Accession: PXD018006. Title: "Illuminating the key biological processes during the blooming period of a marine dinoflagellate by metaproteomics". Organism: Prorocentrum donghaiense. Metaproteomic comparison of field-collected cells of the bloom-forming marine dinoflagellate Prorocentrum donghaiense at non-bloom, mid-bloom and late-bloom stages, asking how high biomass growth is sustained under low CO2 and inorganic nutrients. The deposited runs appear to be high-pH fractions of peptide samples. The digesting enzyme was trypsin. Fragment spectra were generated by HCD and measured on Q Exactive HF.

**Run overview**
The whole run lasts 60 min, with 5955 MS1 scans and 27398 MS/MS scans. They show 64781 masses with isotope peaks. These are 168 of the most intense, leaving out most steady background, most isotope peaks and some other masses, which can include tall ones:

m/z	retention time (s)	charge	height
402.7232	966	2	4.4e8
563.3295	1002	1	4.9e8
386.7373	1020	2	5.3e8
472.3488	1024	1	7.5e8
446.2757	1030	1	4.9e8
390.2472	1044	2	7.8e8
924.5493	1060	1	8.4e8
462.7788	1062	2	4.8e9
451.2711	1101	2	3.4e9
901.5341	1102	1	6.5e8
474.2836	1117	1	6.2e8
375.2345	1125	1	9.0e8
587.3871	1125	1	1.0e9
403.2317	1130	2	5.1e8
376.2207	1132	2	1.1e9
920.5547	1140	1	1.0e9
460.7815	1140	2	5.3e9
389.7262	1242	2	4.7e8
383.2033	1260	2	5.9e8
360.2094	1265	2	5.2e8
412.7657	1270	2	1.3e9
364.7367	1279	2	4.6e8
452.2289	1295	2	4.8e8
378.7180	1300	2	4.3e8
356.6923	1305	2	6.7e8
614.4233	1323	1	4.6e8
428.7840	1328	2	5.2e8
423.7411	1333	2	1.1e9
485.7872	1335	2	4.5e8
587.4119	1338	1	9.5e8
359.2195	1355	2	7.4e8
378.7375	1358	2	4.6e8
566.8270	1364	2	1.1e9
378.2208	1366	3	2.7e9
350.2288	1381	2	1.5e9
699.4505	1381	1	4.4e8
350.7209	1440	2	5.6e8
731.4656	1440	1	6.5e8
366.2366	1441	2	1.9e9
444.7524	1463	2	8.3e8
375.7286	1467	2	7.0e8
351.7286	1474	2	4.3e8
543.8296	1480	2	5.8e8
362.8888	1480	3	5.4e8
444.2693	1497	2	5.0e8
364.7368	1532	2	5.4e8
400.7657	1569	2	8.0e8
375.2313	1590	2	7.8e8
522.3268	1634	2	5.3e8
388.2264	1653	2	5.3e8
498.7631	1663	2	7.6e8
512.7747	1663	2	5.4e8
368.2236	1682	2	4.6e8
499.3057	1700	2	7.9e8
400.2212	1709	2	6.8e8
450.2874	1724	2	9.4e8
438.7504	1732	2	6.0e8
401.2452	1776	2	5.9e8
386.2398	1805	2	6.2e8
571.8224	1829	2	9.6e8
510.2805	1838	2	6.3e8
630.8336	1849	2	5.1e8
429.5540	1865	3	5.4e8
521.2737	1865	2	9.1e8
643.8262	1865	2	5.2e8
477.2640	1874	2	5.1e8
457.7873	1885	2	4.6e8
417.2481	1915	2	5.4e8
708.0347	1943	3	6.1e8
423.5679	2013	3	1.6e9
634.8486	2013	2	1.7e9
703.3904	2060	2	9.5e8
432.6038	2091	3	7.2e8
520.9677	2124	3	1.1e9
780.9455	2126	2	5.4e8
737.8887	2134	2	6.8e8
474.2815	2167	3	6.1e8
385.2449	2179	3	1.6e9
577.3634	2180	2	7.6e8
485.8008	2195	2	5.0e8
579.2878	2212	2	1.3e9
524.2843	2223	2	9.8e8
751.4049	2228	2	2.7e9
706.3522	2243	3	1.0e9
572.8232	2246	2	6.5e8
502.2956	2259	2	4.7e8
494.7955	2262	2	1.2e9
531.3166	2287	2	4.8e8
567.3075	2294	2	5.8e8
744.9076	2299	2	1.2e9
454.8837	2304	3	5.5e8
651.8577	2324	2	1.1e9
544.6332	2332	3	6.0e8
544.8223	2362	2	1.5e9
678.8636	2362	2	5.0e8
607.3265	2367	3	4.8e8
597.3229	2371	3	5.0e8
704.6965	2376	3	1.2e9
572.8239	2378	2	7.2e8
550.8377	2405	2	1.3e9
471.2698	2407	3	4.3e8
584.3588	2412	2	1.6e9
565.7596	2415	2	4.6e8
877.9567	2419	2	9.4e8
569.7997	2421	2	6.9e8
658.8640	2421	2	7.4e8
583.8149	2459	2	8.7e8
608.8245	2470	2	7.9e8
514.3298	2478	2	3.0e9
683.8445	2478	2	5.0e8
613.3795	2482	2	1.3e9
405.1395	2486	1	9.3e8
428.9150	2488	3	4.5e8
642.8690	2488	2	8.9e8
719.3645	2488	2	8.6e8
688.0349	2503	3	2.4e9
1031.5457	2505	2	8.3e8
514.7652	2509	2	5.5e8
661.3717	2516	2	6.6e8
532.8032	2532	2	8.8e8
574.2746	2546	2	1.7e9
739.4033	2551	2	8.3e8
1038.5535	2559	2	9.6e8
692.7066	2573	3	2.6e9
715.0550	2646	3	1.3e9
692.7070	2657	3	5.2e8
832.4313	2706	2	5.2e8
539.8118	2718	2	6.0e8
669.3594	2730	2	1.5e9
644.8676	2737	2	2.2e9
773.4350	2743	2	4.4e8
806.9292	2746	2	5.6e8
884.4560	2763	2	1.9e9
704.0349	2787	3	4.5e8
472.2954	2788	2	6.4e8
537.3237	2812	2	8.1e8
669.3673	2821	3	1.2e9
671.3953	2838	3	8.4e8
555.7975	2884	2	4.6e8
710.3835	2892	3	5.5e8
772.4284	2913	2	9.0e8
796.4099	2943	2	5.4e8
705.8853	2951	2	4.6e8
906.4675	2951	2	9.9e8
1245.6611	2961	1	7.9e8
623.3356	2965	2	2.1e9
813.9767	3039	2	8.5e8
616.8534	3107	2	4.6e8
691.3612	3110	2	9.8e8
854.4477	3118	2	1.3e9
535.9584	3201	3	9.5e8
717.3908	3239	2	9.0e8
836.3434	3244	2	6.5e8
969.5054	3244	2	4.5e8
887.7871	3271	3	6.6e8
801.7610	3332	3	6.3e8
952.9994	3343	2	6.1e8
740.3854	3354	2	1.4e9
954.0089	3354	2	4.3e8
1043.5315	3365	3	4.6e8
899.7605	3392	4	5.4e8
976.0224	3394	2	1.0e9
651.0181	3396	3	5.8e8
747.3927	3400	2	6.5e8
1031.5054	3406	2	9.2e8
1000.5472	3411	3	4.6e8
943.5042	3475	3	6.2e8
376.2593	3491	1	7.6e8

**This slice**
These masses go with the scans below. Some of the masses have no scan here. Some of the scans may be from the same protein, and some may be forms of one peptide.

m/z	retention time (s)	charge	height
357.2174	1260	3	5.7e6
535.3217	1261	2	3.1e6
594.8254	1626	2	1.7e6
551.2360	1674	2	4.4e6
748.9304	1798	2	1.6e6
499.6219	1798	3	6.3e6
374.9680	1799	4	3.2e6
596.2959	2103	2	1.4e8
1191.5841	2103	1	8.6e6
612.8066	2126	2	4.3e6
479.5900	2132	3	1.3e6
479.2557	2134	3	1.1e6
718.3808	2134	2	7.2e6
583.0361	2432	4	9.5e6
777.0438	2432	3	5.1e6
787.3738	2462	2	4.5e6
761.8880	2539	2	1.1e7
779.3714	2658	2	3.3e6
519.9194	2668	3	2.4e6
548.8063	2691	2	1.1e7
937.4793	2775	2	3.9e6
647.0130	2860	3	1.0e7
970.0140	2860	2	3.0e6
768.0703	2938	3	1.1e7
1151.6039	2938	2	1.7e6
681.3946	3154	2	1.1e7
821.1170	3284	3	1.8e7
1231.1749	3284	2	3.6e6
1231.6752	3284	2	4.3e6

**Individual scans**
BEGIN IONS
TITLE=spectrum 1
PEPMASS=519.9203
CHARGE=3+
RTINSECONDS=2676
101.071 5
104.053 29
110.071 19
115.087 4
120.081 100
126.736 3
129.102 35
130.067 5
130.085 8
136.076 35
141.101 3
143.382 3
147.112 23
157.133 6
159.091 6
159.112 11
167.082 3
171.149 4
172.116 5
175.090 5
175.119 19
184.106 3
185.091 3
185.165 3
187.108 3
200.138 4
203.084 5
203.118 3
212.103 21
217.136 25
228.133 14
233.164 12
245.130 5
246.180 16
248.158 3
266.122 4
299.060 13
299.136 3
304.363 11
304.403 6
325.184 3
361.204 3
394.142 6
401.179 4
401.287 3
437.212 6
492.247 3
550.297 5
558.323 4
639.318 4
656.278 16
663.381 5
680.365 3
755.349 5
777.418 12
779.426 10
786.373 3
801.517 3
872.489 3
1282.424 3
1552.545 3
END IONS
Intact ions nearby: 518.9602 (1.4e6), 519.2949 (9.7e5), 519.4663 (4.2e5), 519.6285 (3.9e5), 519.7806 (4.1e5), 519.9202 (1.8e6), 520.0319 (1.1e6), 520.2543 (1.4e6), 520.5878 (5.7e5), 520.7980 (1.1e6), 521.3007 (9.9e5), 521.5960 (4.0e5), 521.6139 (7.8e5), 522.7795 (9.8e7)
Marked peaks:
147.112,y1 +K
246.180,y2 +V
361.204,y3 +D
492.247,y4 +M
639.318,y5 +F
786.373,y6 +F
437.212,y7^2 +S
245.130,b2 +MI
129.102,y1-18
130.085,y1-17
217.136,a2
299.136,internal PNS
394.142,internal FMD
101.071,imm(Q)
104.053,imm(M)
120.081,imm(F)
Candidates:
  MIQTPNSFFMDVK	0.99

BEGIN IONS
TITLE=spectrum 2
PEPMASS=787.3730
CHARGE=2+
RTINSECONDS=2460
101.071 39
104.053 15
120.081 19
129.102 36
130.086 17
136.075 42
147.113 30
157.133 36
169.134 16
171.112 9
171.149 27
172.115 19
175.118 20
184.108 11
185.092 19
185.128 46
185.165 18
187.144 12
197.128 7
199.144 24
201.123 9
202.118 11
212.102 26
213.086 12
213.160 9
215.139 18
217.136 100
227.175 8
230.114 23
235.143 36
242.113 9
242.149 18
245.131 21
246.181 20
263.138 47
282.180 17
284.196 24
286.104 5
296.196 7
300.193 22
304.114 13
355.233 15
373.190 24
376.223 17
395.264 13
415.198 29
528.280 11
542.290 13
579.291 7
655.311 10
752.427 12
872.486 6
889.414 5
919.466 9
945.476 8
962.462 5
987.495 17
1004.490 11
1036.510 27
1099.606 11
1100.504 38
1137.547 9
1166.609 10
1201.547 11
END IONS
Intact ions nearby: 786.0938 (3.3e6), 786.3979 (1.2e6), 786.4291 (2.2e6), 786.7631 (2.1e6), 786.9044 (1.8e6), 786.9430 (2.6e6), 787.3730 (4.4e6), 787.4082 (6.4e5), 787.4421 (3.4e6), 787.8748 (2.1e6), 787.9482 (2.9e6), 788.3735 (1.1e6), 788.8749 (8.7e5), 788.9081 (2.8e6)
Compared with scan 1, the neutral mass is about 15.99 Da heavier. Shared peaks include scan 1's b2, y1 and y2. Moved by the same mass: that scan's y5 to 655.311.
Marked peaks:
147.113,y1 +K
246.181,y2 +V
655.311,y5 +FM[Oxidation]D
889.414,y7 +SF
1100.504,y9 +PN
1201.547,y10 +T
245.131,b2 +MI
373.190,b3 +Q
129.102,y1-18
130.086,y1-17
1036.510,y9-64
1137.547,y10-64
217.136,a2
101.071,imm(Q)
104.053,imm(M)
120.081,imm(F)
Candidates:
  MIQTPNSFFM[Oxidation]DVK	0.99

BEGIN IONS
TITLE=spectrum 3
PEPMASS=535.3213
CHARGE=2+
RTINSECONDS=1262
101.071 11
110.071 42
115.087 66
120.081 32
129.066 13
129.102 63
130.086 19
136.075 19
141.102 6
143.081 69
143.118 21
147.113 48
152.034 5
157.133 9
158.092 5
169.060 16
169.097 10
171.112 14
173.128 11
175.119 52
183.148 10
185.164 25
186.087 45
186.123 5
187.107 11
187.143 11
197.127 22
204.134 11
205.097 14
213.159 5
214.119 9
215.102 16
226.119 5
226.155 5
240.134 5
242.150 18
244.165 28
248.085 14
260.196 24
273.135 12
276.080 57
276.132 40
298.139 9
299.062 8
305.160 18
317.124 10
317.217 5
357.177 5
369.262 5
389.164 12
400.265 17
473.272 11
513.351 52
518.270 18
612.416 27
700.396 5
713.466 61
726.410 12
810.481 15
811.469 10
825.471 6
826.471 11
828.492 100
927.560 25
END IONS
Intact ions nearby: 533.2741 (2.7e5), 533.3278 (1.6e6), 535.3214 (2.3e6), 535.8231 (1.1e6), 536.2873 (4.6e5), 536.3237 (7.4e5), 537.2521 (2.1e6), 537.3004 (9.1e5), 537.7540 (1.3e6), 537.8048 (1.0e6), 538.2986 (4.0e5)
Marked peaks:
147.113,y1 +K
244.165,y2 +P
400.265,y3 +R
513.351,y4 +L
612.416,y5 +V
713.466,y6 +T
828.492,y7 +D
927.560,y8 +V
143.081,b2 +AA
242.150,b3 +V
357.177,b4 +D
826.471,b8
129.102,y1-18
130.086,y1-17
226.155,y2-18
810.481,y7-18
811.469,y7-17
115.087,a2
143.118,internal AV-28
171.112,internal AV
185.164,internal VL-28
187.107,internal VD-28
213.159,internal VL
215.102,internal VD
369.262,internal VLR
Candidates:
  AAVDTVLRPK	0.99

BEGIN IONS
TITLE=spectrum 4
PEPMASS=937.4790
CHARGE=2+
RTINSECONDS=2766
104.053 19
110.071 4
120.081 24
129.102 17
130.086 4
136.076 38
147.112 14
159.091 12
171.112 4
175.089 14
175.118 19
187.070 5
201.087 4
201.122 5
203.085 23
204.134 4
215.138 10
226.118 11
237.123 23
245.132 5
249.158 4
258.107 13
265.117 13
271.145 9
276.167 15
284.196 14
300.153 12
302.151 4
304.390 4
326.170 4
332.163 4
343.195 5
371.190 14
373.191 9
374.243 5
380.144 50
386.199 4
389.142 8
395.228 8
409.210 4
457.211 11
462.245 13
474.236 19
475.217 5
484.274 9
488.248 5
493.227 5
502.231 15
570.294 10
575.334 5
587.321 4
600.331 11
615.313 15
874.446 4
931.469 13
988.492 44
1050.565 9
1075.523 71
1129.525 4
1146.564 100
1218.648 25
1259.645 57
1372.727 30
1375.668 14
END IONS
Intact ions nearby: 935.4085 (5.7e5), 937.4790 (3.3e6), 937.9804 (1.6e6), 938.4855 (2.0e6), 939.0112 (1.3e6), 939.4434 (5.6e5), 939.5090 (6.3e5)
Marked peaks:
175.118,y1 +R
276.167,y2 +T
462.245,y3 +W
575.334,y4 +L
874.446,y7 +GNQ
931.469,y8 +G
988.492,y9 +G
1075.523,y10 +S
1146.564,y11 +A
1259.645,y12 +L
1372.727,y13 +L
203.085,b2 +MA
389.142,b4 +EG
502.231,b5 +L
615.313,b6 +L
1129.525,y11-17
175.089,a2
474.236,a5
587.321,a6
171.112,internal GL
187.070,internal EG
201.087,internal AE
258.107,internal AEG
284.196,internal GLL
300.153,internal EGL
371.190,internal AEGL
104.053,imm(M)
159.091,imm(W)
Candidates:
  MAEGLLLASGGGNQLWTR	0.99

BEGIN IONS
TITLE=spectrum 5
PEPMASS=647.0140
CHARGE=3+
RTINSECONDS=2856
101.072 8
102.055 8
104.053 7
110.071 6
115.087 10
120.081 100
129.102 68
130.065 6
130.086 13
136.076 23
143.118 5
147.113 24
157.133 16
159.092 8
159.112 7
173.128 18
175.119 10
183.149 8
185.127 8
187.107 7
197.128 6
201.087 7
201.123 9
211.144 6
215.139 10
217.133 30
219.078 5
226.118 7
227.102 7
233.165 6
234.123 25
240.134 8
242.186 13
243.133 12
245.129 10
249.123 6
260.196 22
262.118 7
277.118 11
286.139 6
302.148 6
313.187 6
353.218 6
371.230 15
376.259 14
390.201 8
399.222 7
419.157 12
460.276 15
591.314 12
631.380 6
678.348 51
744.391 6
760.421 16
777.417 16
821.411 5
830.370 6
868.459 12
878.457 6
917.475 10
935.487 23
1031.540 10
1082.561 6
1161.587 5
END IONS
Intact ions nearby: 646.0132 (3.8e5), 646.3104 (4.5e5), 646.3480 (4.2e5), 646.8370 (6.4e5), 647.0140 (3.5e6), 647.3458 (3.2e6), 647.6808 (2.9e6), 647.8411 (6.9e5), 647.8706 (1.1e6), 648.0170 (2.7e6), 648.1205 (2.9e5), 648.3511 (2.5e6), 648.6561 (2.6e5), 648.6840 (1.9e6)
Marked peaks:
147.113,y1 +K
260.196,y2 +I
460.276,y4 +AE
591.314,y5 +M
678.348,y6 +S
777.417,y7 +V
878.457,y8 +T
935.487,y9 +G
1082.561,y10 +F
242.186,b2 +LK
371.230,b3 +E
631.380,b5 +LF
760.421,b6 +E
129.102,y1-18
130.086,y1-17
917.475,y9-18
1161.587,y11-18
353.218,b3-18
159.112,internal VS-28
173.128,internal TV-28
187.107,internal VS
201.087,internal AE
201.123,internal TV
215.139,internal EL-28
217.133,internal PF-28
219.078,internal SM
227.102,internal EP
243.133,internal EL
245.129,internal PF
249.123,internal FE-28
277.118,internal FE
302.148,internal PFG
390.201,internal ELF
419.157,internal SMAE
102.055,imm(E)
104.053,imm(M)
120.081,imm(F)
Candidates:
  LKELFEPFGTVSMAEIK	0.99

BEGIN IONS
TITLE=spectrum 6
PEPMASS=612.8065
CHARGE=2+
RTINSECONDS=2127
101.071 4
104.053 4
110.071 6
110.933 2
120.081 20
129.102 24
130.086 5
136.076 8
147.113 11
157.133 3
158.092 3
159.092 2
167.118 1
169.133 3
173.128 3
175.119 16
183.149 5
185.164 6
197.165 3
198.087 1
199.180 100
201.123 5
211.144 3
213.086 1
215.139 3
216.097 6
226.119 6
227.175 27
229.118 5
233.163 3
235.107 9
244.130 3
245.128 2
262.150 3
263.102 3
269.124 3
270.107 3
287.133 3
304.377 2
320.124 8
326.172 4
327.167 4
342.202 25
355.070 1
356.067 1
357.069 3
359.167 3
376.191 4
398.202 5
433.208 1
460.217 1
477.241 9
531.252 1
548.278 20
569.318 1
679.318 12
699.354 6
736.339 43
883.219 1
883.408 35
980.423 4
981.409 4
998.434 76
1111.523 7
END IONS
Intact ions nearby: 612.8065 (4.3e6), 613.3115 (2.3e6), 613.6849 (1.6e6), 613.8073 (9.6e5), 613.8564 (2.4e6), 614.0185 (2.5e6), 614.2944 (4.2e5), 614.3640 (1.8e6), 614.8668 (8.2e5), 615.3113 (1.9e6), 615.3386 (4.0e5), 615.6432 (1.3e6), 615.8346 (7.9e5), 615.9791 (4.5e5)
Marked peaks:
175.119,y1 +R
262.150,y2 +S
376.191,y3 +N
477.241,y4 +T
548.278,y5 +A
679.318,y6 +M
736.339,y7 +G
883.408,y8 +F
998.434,y9 +D
1111.523,y10 +I
227.175,b2 +II
342.202,b3 +D
158.092,y1-17
359.167,y3-17
460.217,y4-17
531.252,y5-17
980.423,y9-18
981.409,y9-17
199.180,a2
198.087,internal TN-18
201.123,internal ID-28
216.097,internal TN
229.118,internal ID
235.107,internal DF-28
263.102,internal DF
269.124,internal ATN-18
287.133,internal ATN
320.124,internal DFG
433.208,internal IDFG
104.053,imm(M)
120.081,imm(F)
Candidates:
  IIDFGMATNSR	0.99

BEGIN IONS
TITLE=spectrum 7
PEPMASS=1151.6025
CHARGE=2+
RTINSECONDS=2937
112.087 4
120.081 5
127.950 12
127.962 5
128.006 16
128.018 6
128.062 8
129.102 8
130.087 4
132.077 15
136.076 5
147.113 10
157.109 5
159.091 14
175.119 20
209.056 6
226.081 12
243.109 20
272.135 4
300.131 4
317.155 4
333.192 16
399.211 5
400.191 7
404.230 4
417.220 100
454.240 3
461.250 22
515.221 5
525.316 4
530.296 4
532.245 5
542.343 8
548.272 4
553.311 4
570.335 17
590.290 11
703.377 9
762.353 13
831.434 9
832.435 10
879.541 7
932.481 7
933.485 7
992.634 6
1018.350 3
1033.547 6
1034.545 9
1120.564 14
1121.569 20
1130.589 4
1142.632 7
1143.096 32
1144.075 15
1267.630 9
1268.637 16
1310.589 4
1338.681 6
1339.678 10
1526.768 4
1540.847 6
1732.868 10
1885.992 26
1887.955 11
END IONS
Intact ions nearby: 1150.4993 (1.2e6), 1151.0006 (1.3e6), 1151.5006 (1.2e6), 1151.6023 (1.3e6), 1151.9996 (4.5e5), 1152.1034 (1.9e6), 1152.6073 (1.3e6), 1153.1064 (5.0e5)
Marked peaks:
175.119,y1 +R
417.220,y3 +QN
532.245,y4 +D
762.353,y6 +MV
1310.589,y11
1732.868,y15
570.335,b5
879.541,b8 +PLV
992.634,b9 +I
1540.847,b14
1885.992,b17 +MVD
157.109,y1-18
272.135,y2-17
399.211,y3-18
400.191,y3-17
515.221,y4-17
454.240,b4-17
553.311,b5-17
542.343,a5
1143.096,prec-17^2
112.087,imm(R-17)
120.081,imm(F)
Candidates:
  RVQSVPLVIGQFSEMVDQNR	0.90

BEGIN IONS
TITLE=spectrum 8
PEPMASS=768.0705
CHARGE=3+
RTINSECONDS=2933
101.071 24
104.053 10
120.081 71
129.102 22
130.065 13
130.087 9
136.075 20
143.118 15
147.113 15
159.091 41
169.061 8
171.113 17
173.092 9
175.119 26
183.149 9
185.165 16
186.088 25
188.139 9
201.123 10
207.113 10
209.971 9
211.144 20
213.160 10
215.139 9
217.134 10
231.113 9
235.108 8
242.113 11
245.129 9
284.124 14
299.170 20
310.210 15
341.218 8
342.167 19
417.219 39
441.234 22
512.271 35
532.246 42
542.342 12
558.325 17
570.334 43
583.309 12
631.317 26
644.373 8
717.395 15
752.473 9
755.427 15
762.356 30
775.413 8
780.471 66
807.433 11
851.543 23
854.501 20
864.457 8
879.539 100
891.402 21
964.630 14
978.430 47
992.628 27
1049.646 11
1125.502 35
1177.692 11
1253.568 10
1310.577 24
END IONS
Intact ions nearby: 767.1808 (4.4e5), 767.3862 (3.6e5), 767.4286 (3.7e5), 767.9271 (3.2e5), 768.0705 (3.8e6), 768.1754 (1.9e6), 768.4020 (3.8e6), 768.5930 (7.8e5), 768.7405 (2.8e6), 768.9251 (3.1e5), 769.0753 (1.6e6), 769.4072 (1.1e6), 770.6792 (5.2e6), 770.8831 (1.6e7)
The same neutral mass as scan 7, at another charge and at about the same time. Shared peaks include that scan's b5, b8, b9, y1, y3, y4, y6 and y11.
Marked peaks:
175.119,y1 +R
417.219,y3 +QN
532.246,y4 +D
631.317,y5 +V
762.356,y6 +M
891.402,y7 +E
978.430,y8 +S
1125.502,y9 +F
1253.568,y10 +Q
1310.577,y11 +G
570.334,b5
780.471,b7 +PL
879.539,b8 +V
992.628,b9 +I
1049.646,b10 +G
1177.692,b11 +Q
120.081,b2-17^2
542.342,a5
752.473,a7
851.543,a8
964.630,a9
143.118,internal IG-28
171.113,internal IG
183.149,internal PL-28
185.165,internal LV-28
186.088,internal GQ
207.113,internal FS-28
211.144,internal PL
213.160,internal LV
235.108,internal FS
299.170,internal IGQ
310.210,internal VPL
101.071,imm(Q)
104.053,imm(M)
Candidates:
  RVQSVPLVIGQFSEMVDQNR	0.99

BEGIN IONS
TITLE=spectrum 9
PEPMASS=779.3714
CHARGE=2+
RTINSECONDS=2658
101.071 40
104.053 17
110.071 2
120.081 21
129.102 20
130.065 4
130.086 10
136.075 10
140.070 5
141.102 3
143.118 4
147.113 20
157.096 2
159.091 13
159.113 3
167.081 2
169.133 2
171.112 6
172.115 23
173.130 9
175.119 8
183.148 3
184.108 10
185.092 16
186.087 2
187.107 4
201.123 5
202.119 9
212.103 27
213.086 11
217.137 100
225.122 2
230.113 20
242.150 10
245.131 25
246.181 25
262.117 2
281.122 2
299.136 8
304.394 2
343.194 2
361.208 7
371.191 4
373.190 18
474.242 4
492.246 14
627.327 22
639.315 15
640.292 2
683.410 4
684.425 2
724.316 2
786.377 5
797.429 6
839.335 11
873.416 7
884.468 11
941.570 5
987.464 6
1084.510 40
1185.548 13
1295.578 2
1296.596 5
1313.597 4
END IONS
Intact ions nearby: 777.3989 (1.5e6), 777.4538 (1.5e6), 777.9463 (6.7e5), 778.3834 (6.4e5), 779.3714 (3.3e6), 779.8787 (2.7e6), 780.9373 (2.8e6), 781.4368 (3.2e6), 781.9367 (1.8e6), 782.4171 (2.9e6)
The same neutral mass as scan 1, at another charge and at about the same time. Recurring here: scan 1's b2, y1, y2, y3, y4, y5 and y6.
Marked peaks:
147.113,y1 +K
246.181,y2 +V
361.208,y3 +D
492.246,y4 +M
639.315,y5 +F
786.377,y6 +F
873.416,y7 +S
987.464,y8 +N
1084.510,y9 +P
1185.548,y10 +T
245.131,b2 +MI
373.190,b3 +Q
474.242,b4 +T
129.102,y1-18
130.086,y1-17
343.194,y3-18
1296.596,y11-17
217.137,a2
184.108,internal PN-28
202.119,internal QT-28
212.103,internal PN
230.113,internal QT
242.150,internal IQ
281.122,internal PNS-18
299.136,internal PNS
101.071,imm(Q)
104.053,imm(M)
120.081,imm(F)
Candidates:
  MIQTPNSFFMDVK	0.90

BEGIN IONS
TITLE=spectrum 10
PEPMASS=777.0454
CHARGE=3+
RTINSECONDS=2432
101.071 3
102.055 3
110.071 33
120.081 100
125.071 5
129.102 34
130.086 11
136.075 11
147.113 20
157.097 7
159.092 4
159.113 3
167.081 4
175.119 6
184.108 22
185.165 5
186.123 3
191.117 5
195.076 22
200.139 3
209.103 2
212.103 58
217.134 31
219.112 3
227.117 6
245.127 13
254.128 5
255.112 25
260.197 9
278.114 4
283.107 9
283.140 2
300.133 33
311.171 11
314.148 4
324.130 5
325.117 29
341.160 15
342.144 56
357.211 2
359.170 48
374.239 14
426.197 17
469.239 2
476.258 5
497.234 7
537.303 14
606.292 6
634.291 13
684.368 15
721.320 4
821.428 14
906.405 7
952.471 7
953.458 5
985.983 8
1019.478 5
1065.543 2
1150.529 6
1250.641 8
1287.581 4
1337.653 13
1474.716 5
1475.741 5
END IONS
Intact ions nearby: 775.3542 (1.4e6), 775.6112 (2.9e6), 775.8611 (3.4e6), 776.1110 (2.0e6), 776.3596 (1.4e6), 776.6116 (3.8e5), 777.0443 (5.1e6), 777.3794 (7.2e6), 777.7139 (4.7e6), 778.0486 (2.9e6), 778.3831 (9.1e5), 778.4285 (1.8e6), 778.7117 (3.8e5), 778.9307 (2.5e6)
Marked peaks:
147.113,y1 +K
260.197,y2 +L
374.239,y3 +N
537.303,y4 +Y
684.368,y5 +F
821.428,y6 +H
952.471,y7 +M
1065.543,y8 +L
1250.641,y10 +GQ
1337.653,y11 +S
1474.716,y12 +H
985.983,y17^2
212.103,b2 +NP
359.170,b3 +F
129.102,y1-18
130.086,y1-17
357.211,y3-17
195.076,b2-17
341.160,b3-18
342.144,b3-17
184.108,a2
209.103,internal AH
217.134,internal PF-28
245.127,internal PF
278.114,internal YN
311.171,internal PNV
324.130,internal DAH
426.197,internal PNVD
497.234,internal PNVDA
634.291,internal PNVDAH
101.071,imm(Q)
110.071,imm(H)
120.081,imm(F)
136.075,imm(Y)
Candidates:
  NPFPNVDAHSGQLMHFYNLK	0.99

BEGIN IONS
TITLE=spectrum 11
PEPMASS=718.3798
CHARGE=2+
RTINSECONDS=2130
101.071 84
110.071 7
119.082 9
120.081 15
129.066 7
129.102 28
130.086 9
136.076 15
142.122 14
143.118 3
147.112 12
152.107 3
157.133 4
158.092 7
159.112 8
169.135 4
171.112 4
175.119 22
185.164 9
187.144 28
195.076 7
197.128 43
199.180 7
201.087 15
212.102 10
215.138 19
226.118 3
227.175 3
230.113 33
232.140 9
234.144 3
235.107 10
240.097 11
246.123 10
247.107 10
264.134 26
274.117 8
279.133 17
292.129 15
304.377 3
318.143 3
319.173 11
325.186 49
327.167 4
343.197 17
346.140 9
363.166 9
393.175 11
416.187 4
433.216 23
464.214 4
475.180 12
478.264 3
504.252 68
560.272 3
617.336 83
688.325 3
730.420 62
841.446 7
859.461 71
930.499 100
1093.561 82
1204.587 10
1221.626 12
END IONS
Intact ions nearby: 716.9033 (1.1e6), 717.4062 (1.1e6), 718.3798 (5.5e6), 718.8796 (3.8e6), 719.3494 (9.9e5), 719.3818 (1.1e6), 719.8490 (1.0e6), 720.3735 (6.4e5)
Marked peaks:
175.119,y1 +R
232.140,y2 +G
319.173,y3 +S
433.216,y4 +N
504.252,y5 +A
617.336,y6 +L
730.420,y7 +I
859.461,y8 +E
930.499,y9 +A
1093.561,y10 +Y
1221.626,y11 +Q
215.138,b2 +LT
343.197,b3 +Q
158.092,y1-17
416.187,y4-17
841.446,y8-18
1204.587,y11-17
197.128,b2-18
325.186,b3-18
560.272,b5-17
688.325,b6-18
187.144,a2
199.180,internal IL-28
201.087,internal AE
212.102,internal TQ-18
227.175,internal IL
230.113,internal TQ
235.107,internal YA
264.134,internal QY-28
292.129,internal QY
363.166,internal QYA
393.175,internal TQY
464.214,internal TQYA
101.071,imm(Q)
136.076,imm(Y)
Candidates:
  LTQYAEILANSGR	0.99

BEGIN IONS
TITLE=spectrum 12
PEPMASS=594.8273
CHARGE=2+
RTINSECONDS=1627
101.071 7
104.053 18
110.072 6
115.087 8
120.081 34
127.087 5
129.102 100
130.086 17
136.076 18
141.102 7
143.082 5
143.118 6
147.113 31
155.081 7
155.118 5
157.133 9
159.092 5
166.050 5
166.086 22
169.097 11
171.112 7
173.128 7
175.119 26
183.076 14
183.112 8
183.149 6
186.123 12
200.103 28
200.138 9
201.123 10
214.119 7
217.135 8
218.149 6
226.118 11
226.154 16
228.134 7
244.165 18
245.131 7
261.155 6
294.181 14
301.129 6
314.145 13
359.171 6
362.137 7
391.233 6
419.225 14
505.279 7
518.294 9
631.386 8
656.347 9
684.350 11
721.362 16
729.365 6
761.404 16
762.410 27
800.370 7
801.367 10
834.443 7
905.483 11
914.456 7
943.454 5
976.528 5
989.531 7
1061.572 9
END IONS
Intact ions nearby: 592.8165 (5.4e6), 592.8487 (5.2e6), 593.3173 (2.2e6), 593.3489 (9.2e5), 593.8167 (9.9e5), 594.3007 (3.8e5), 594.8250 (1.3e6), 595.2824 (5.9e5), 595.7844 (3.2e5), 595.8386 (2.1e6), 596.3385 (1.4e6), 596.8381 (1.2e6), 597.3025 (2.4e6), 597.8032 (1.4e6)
Marked peaks:
147.113,y1 +K
419.225,y4 +GSQ
518.294,y5 +V
762.410,y7 +ML
989.531,y9 +NI
200.103,b2 +AQ
314.145,b3 +N
129.102,y1-18
130.086,y1-17
183.076,b2-17
359.171,internal NIM
101.071,imm(Q)
104.053,imm(M)
Candidates:
  AQNIMLVGSQK	0.99

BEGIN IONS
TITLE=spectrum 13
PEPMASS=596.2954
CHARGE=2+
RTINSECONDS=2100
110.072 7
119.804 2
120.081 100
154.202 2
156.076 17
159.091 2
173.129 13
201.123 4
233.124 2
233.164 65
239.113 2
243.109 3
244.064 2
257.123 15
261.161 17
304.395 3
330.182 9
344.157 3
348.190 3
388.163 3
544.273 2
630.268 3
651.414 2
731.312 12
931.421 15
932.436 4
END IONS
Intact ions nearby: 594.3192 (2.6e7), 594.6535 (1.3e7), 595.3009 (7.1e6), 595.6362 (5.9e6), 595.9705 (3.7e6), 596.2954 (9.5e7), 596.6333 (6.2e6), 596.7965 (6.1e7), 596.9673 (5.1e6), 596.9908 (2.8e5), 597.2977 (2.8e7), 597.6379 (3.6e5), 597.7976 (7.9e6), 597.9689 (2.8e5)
Marked peaks:
156.076,y1 +H
257.123,y2 +T
388.163,y3 +M
630.268,y5 +NQ
731.312,y6 +T
931.421,y8 +SI
261.161,b2 +FL
348.190,b3 +S
239.113,y2-18
330.182,b3-18
233.164,a2
173.129,internal LS-28
201.123,internal LS
243.109,internal NQ
344.157,internal TNQ
110.072,imm(H)
120.081,imm(F)
Candidates:
  FLSITNQMTH	0.99

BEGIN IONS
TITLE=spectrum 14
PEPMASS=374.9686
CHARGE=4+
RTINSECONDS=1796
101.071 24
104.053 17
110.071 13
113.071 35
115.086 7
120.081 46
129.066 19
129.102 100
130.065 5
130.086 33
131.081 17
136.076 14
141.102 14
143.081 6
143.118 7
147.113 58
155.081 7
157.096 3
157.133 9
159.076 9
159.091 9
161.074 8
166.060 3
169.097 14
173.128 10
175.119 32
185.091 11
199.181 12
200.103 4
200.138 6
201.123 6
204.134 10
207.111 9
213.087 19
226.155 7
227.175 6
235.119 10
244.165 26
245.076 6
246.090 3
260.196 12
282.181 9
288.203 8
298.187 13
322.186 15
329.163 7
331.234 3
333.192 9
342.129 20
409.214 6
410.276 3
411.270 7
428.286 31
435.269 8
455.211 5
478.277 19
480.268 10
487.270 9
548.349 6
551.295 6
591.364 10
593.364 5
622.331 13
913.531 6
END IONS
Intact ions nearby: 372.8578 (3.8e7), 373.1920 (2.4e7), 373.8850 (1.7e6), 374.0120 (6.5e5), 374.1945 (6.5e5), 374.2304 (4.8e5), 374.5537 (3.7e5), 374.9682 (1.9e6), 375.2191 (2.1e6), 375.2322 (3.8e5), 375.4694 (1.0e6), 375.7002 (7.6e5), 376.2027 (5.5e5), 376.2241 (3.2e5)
Marked peaks:
147.113,y1 +K
260.196,y2 +L
331.234,y3 +A
428.286,y4 +P
913.531,y8
487.270,b5
129.102,y1-18
130.086,y1-17
410.276,y4-18
104.053,imm(M)
Candidates:
  KMGGLPDELKPALK	0.90

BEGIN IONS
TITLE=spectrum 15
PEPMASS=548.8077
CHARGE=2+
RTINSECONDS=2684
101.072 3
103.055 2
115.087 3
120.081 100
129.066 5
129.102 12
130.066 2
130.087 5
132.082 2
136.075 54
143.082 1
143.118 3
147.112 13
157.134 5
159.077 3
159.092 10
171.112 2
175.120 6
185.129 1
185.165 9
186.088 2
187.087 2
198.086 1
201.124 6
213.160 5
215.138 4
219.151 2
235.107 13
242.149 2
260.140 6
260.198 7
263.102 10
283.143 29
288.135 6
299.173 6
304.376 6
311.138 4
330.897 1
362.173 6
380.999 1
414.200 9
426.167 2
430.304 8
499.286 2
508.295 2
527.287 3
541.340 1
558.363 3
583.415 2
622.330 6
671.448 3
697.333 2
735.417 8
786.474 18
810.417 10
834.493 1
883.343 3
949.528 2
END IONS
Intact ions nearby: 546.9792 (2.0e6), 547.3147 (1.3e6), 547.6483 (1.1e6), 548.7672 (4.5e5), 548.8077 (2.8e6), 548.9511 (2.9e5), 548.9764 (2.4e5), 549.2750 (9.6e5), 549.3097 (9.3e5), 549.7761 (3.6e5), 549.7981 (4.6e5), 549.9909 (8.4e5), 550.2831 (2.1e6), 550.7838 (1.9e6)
Marked peaks:
147.112,y1 +K
260.198,y2 +L
430.304,y4 +GL
558.363,y5 +Q
671.448,y6 +I
786.474,y7 +D
949.528,y8 +Y
311.138,b2 +FY
426.167,b3 +D
129.102,y1-18
130.087,y1-17
541.340,y5-17
283.143,a2
143.118,internal GL-28
171.112,internal GL
186.088,internal QG
242.149,internal IQ
299.173,internal IQG
414.200,internal DIQG
101.072,imm(Q)
120.081,imm(F)
136.075,imm(Y)
Candidates:
  FYDIQGLLK	0.99

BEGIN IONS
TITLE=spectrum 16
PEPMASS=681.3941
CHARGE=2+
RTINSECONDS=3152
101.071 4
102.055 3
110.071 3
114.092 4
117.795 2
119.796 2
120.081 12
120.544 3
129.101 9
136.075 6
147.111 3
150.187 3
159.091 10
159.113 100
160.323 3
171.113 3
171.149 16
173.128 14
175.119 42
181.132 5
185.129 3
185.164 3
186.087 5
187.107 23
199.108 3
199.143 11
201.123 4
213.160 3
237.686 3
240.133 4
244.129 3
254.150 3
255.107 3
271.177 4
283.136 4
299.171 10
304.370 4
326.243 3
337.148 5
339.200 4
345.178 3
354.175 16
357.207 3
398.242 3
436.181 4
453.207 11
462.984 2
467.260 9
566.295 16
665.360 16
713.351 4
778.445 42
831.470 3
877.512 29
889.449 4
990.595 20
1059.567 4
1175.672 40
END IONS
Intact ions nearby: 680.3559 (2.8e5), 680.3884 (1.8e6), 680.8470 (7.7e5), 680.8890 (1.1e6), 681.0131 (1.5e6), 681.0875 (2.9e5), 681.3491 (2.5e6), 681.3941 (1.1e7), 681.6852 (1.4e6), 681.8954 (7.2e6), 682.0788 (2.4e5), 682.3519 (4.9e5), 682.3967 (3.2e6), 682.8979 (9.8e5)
Marked peaks:
175.119,y1 +R
453.207,y3 +YD
566.295,y4 +L
665.360,y5 +V
778.445,y6 +L
877.512,y7 +V
990.595,y8 +L
1175.672,y11 +GGA
187.107,b2 +SV
244.129,b3 +G
436.181,y3-17
283.136,b4-18
354.175,b5-18
467.260,b6-18
159.113,a2
185.129,internal AL
185.164,internal LV-28
186.087,internal GGA
213.160,internal LV
299.171,internal GGAL
326.243,internal LVL
136.075,imm(Y)
Candidates:
  SVGGALVLVLYDR	0.75

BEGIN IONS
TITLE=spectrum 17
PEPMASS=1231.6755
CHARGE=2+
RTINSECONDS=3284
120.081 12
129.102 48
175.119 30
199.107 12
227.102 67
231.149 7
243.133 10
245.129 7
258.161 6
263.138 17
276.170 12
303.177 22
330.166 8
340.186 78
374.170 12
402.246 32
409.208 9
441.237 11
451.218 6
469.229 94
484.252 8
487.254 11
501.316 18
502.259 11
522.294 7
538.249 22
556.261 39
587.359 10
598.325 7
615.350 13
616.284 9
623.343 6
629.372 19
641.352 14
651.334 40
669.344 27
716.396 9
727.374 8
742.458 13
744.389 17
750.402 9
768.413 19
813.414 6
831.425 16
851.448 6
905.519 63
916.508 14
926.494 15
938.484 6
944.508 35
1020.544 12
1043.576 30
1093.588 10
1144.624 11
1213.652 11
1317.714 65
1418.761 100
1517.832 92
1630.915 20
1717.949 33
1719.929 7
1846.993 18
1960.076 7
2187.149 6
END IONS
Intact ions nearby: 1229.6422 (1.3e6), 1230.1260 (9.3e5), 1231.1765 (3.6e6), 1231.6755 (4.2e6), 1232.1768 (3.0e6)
Marked peaks:
175.119,y1 +R
303.177,y2 +Q
402.246,y3 +V
501.316,y4 +V
629.372,y5 +Q
742.458,y6 +L
905.519,y7 +Y
1020.544,y8 +D
1317.714,y11 +SPL
1418.761,y12 +T
1517.832,y13 +V
1630.915,y14 +I
1717.949,y15 +S
1846.993,y16 +E
1960.076,y17 +L
1093.588,y19^2 +PE
276.170,b2 +KF
615.350,b5 +PEL
744.389,b6 +E
831.425,b7 +S
944.508,b8 +I
1043.576,b9 +V
1144.624,b10 +T
258.161,b2-18
484.252,b4-18
598.325,b5-17
813.414,b7-18
926.494,b8-18
1213.652,b11-18
587.359,a5
716.396,a6
916.508,a8
199.107,internal PE-28
227.102,internal PE
243.133,internal EL
245.129,internal FP
330.166,internal LES
340.186,internal PEL
374.170,internal FPE
469.229,internal PELE
487.254,internal FPEL
556.261,internal PELES
669.344,internal PELESI
120.081,imm(F)
Candidates:
  KFPELESIVTSPLDYLQVVQR with an M+1 precursor	0.99

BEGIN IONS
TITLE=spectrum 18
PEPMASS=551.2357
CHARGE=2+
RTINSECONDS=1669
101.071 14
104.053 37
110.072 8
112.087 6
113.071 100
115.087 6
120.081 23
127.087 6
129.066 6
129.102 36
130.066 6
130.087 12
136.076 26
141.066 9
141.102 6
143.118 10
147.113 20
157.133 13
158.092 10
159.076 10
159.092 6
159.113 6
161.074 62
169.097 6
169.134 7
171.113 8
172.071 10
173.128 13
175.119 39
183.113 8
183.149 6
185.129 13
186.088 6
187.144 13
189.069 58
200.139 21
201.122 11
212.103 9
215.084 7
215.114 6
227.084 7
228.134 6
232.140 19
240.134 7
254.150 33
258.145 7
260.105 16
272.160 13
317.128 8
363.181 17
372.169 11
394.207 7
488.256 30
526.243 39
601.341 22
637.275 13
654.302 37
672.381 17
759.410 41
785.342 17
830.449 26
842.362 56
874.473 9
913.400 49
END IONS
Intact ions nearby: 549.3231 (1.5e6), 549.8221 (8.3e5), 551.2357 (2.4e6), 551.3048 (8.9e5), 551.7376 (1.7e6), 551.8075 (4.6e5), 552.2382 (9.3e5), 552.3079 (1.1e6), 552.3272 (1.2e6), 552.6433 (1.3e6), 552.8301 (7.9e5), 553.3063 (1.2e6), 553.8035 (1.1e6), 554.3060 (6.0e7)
Marked peaks:
175.119,y1 +R
232.140,y2 +G
363.181,y3 +M
526.243,y4 +Y
654.302,y5 +Q
785.342,y6 +M
842.362,y7 +G
913.400,y8 +A
189.069,b2 +GM
260.105,b3 +A
317.128,b4 +G
158.092,y1-17
215.114,y2-17
637.275,y5-17
161.074,a2
129.066,internal AG
101.071,imm(Q)
104.053,imm(M)
112.087,imm(R-17)
136.076,imm(Y)
Candidates:
  GMAGMQYMGR	0.99

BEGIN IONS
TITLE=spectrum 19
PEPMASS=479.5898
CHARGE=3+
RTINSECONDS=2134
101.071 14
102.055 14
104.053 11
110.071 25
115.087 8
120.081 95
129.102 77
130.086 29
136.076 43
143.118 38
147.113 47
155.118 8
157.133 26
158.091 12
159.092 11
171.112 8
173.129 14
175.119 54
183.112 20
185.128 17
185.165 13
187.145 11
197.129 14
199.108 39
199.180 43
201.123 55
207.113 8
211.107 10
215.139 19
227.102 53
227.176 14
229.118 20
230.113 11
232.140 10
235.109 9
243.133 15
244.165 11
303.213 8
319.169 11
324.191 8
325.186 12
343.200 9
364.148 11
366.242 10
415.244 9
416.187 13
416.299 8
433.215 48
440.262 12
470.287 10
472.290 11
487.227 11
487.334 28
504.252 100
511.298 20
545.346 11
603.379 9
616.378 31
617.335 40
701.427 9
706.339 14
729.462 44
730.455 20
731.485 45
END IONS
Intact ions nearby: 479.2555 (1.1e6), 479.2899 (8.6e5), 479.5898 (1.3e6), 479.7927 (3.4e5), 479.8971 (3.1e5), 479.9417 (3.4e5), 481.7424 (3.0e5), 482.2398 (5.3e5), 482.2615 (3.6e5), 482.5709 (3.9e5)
Marked peaks:
175.119,y1 +R
232.140,y2 +G
319.169,y3 +S
433.215,y4 +N
504.252,y5 +A
617.335,y6 +L
215.139,b2 +LT
343.200,b3 +Q
706.339,b6 +YAE
158.091,y1-17
416.187,y4-17
487.227,y5-17
197.129,b2-18
325.186,b3-18
187.145,a2
364.148,internal YAE
101.071,imm(Q)
102.055,imm(E)
136.076,imm(Y)
Candidates:
  LTQYAEILANSGR with an M+1 precursor	0.99

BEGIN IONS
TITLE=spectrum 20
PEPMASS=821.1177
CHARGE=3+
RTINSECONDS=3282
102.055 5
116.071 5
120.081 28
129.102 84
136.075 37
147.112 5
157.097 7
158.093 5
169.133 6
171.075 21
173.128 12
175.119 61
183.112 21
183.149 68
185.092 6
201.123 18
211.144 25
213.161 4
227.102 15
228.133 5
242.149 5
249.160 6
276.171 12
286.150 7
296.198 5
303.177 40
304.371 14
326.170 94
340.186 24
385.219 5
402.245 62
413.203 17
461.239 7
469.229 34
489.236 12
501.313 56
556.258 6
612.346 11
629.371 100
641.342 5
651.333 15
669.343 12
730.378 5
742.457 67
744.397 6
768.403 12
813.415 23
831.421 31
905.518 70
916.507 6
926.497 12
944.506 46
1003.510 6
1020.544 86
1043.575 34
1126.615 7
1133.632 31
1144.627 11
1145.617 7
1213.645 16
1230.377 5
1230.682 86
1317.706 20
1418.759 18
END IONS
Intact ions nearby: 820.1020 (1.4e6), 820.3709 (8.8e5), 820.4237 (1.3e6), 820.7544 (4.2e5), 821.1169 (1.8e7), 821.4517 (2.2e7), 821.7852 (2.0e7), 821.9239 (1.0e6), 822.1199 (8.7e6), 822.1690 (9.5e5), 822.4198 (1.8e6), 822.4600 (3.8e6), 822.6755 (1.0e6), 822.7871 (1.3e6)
Marked peaks:
175.119,y1 +R
303.177,y2 +Q
402.245,y3 +V
501.313,y4 +V
629.371,y5 +Q
742.457,y6 +L
905.518,y7 +Y
1020.544,y8 +D
1133.632,y9 +L
1230.682,y10 +P
1317.706,y11 +S
1418.759,y12 +T
276.171,b2 +KF
744.397,b6
831.421,b7 +S
944.506,b8 +I
1043.575,b9 +V
1144.627,b10 +T
158.093,y1-17
286.150,y2-17
385.219,y3-17
612.346,y5-17
1003.510,y8-17
813.415,b7-18
926.497,b8-18
1126.615,b10-18
1213.645,b11-18
916.507,a8
157.097,internal SP-28
173.128,internal SI-28
183.112,internal SI-18
183.149,internal PL-28
185.092,internal SP
201.123,internal SI
211.144,internal PL
213.161,internal IV
227.102,internal PE
228.133,internal QV
242.149,internal LQ
326.170,internal PLD
340.186,internal PEL
413.203,internal SPLD
469.229,internal PELE
489.236,internal PLDY
556.258,internal PELES
669.343,internal PELESI
730.378,internal PLDYLQ
102.055,imm(E)
120.081,imm(F)
136.075,imm(Y)
Candidates:
  KFPELESIVTSPLDYLQVVQR	0.99

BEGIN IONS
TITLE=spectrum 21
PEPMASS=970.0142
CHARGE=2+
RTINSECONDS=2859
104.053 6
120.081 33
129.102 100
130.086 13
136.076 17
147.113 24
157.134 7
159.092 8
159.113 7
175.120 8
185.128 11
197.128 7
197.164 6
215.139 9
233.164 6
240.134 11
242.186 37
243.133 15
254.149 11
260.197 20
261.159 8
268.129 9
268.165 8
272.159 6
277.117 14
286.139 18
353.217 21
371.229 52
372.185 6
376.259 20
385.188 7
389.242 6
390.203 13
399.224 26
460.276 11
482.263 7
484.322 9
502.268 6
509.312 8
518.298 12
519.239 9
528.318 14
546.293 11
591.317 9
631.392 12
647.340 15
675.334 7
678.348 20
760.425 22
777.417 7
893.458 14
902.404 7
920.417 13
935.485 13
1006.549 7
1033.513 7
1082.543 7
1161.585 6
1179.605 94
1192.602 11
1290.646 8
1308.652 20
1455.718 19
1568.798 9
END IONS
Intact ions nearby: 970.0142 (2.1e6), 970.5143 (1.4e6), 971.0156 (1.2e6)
Same neutral mass as scan 5, at another charge and at about the same time. Recurring here: that scan's b6, y1, y2, y4, y5, y6, y7 and y9.
Marked peaks:
147.113,y1 +K
260.197,y2 +I
389.242,y3 +E
460.276,y4 +A
591.317,y5 +M
678.348,y6 +S
777.417,y7 +V
935.485,y9 +GT
1179.605,y11 +PF
1308.652,y12 +E
1455.718,y13 +F
1568.798,y14 +L
242.186,b2 +LK
371.229,b3 +E
760.425,b6 +LFE
129.102,y1-18
130.086,y1-17
1290.646,y12-18
353.217,b3-18
215.139,internal EL-28
233.164,internal LF-28
243.133,internal EL
261.159,internal LF
277.117,internal FE
390.203,internal ELF
502.268,internal PFGTV
518.298,internal KELF
104.053,imm(M)
120.081,imm(F)
Candidates:
  LKELFEPFGTVSMAEIK	0.99

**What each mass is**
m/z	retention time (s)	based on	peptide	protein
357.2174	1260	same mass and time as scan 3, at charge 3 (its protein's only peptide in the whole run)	AAVDTVLRPK	PCI domain-containing protein (A0ABN9S512) (rests on one peptide)
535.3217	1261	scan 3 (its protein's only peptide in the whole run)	AAVDTVLRPK	PCI domain-containing protein (A0ABN9S512) (rests on one peptide)
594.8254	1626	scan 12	AQNIMLVGSQK	Nop domain-containing protein (A0ABN9W513)
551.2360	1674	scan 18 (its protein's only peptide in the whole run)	GMAGMQYMGR	Cytochrome c domain-containing protein (A0ABN9YD43) (rests on one peptide)
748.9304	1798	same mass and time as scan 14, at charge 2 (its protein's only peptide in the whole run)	KMGGLPDELKPALK	Uncharacterized protein (A0ABN9W615) (rests on one peptide)
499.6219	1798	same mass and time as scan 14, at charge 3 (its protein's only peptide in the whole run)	KMGGLPDELKPALK	Uncharacterized protein (A0ABN9W615) (rests on one peptide)
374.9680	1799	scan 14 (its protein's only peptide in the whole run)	KMGGLPDELKPALK	Uncharacterized protein (A0ABN9W615) (rests on one peptide)
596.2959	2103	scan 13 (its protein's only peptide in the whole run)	FLSITNQMTH	Uncharacterized protein (A0ABN9TDT1) (rests on one peptide)
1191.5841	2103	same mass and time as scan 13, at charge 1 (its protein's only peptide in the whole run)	FLSITNQMTH	Uncharacterized protein (A0ABN9TDT1) (rests on one peptide)
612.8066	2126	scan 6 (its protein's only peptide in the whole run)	IIDFGMATNSR	Protein kinase domain-containing protein (A0ABN9WE07) (rests on one peptide)
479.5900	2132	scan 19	LTQYAEILANSGR with an M+1 precursor	Protein transport protein sec31 (A0ABN9QI38)
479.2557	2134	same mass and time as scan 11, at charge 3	LTQYAEILANSGR	Protein transport protein sec31 (A0ABN9QI38)
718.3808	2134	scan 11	LTQYAEILANSGR	Protein transport protein sec31 (A0ABN9QI38)
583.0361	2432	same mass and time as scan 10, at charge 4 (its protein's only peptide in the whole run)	NPFPNVDAHSGQLMHFYNLK	Citrate synthase (A0ABN9WCP8) (rests on one peptide)
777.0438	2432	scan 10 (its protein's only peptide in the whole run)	NPFPNVDAHSGQLMHFYNLK	Citrate synthase (A0ABN9WCP8) (rests on one peptide)
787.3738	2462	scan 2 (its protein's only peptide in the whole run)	MIQTPNSFFM[Oxidation]DVK	40S ribosomal protein S27 (A0ABN9UZ96) (rests on one peptide)
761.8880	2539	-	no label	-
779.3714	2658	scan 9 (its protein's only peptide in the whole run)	MIQTPNSFFMDVK	40S ribosomal protein S27 (A0ABN9UZ96) (rests on one peptide)
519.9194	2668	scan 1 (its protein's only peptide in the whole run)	MIQTPNSFFMDVK	40S ribosomal protein S27 (A0ABN9UZ96) (rests on one peptide)
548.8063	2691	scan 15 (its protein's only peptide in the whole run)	FYDIQGLLK	adenine phosphoribosyltransferase (A0ABN9RGG5) (rests on one peptide)
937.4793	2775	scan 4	MAEGLLLASGGGNQLWTR	Protein transport protein sec31 (A0ABN9QI38)
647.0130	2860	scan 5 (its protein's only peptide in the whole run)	LKELFEPFGTVSMAEIK	RRM domain-containing protein (A0ABN9PKU2) (rests on one peptide)
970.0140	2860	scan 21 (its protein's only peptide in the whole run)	LKELFEPFGTVSMAEIK	RRM domain-containing protein (A0ABN9PKU2) (rests on one peptide)
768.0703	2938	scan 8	RVQSVPLVIGQFSEMVDQNR	AAA+ ATPase domain-containing protein (A0ABN9SV23)
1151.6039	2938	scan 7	RVQSVPLVIGQFSEMVDQNR	AAA+ ATPase domain-containing protein (A0ABN9SV23)
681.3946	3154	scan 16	SVGGALVLVLYDR (uncertain)	-
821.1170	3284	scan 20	KFPELESIVTSPLDYLQVVQR	Nop domain-containing protein (A0ABN9W513)
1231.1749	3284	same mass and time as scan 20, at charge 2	KFPELESIVTSPLDYLQVVQR	Nop domain-containing protein (A0ABN9W513)
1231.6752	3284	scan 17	KFPELESIVTSPLDYLQVVQR with an M+1 precursor	Nop domain-containing protein (A0ABN9W513)

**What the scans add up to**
- Scans 4, 11 and 19: 2 peptides of Protein transport protein sec31 (PCOR1329_LOCUS12134, A0ABN9QI38, Prorocentrum cordatum). These scans cover residues 598-615 and 747-759 of its 783 residues.
- Scans 12, 17 and 20: 2 peptides of Nop domain-containing protein (PCOR1329_LOCUS63086, A0ABN9W513, Prorocentrum cordatum). These scans cover residues 137-157 and 260-270 of its 499 residues.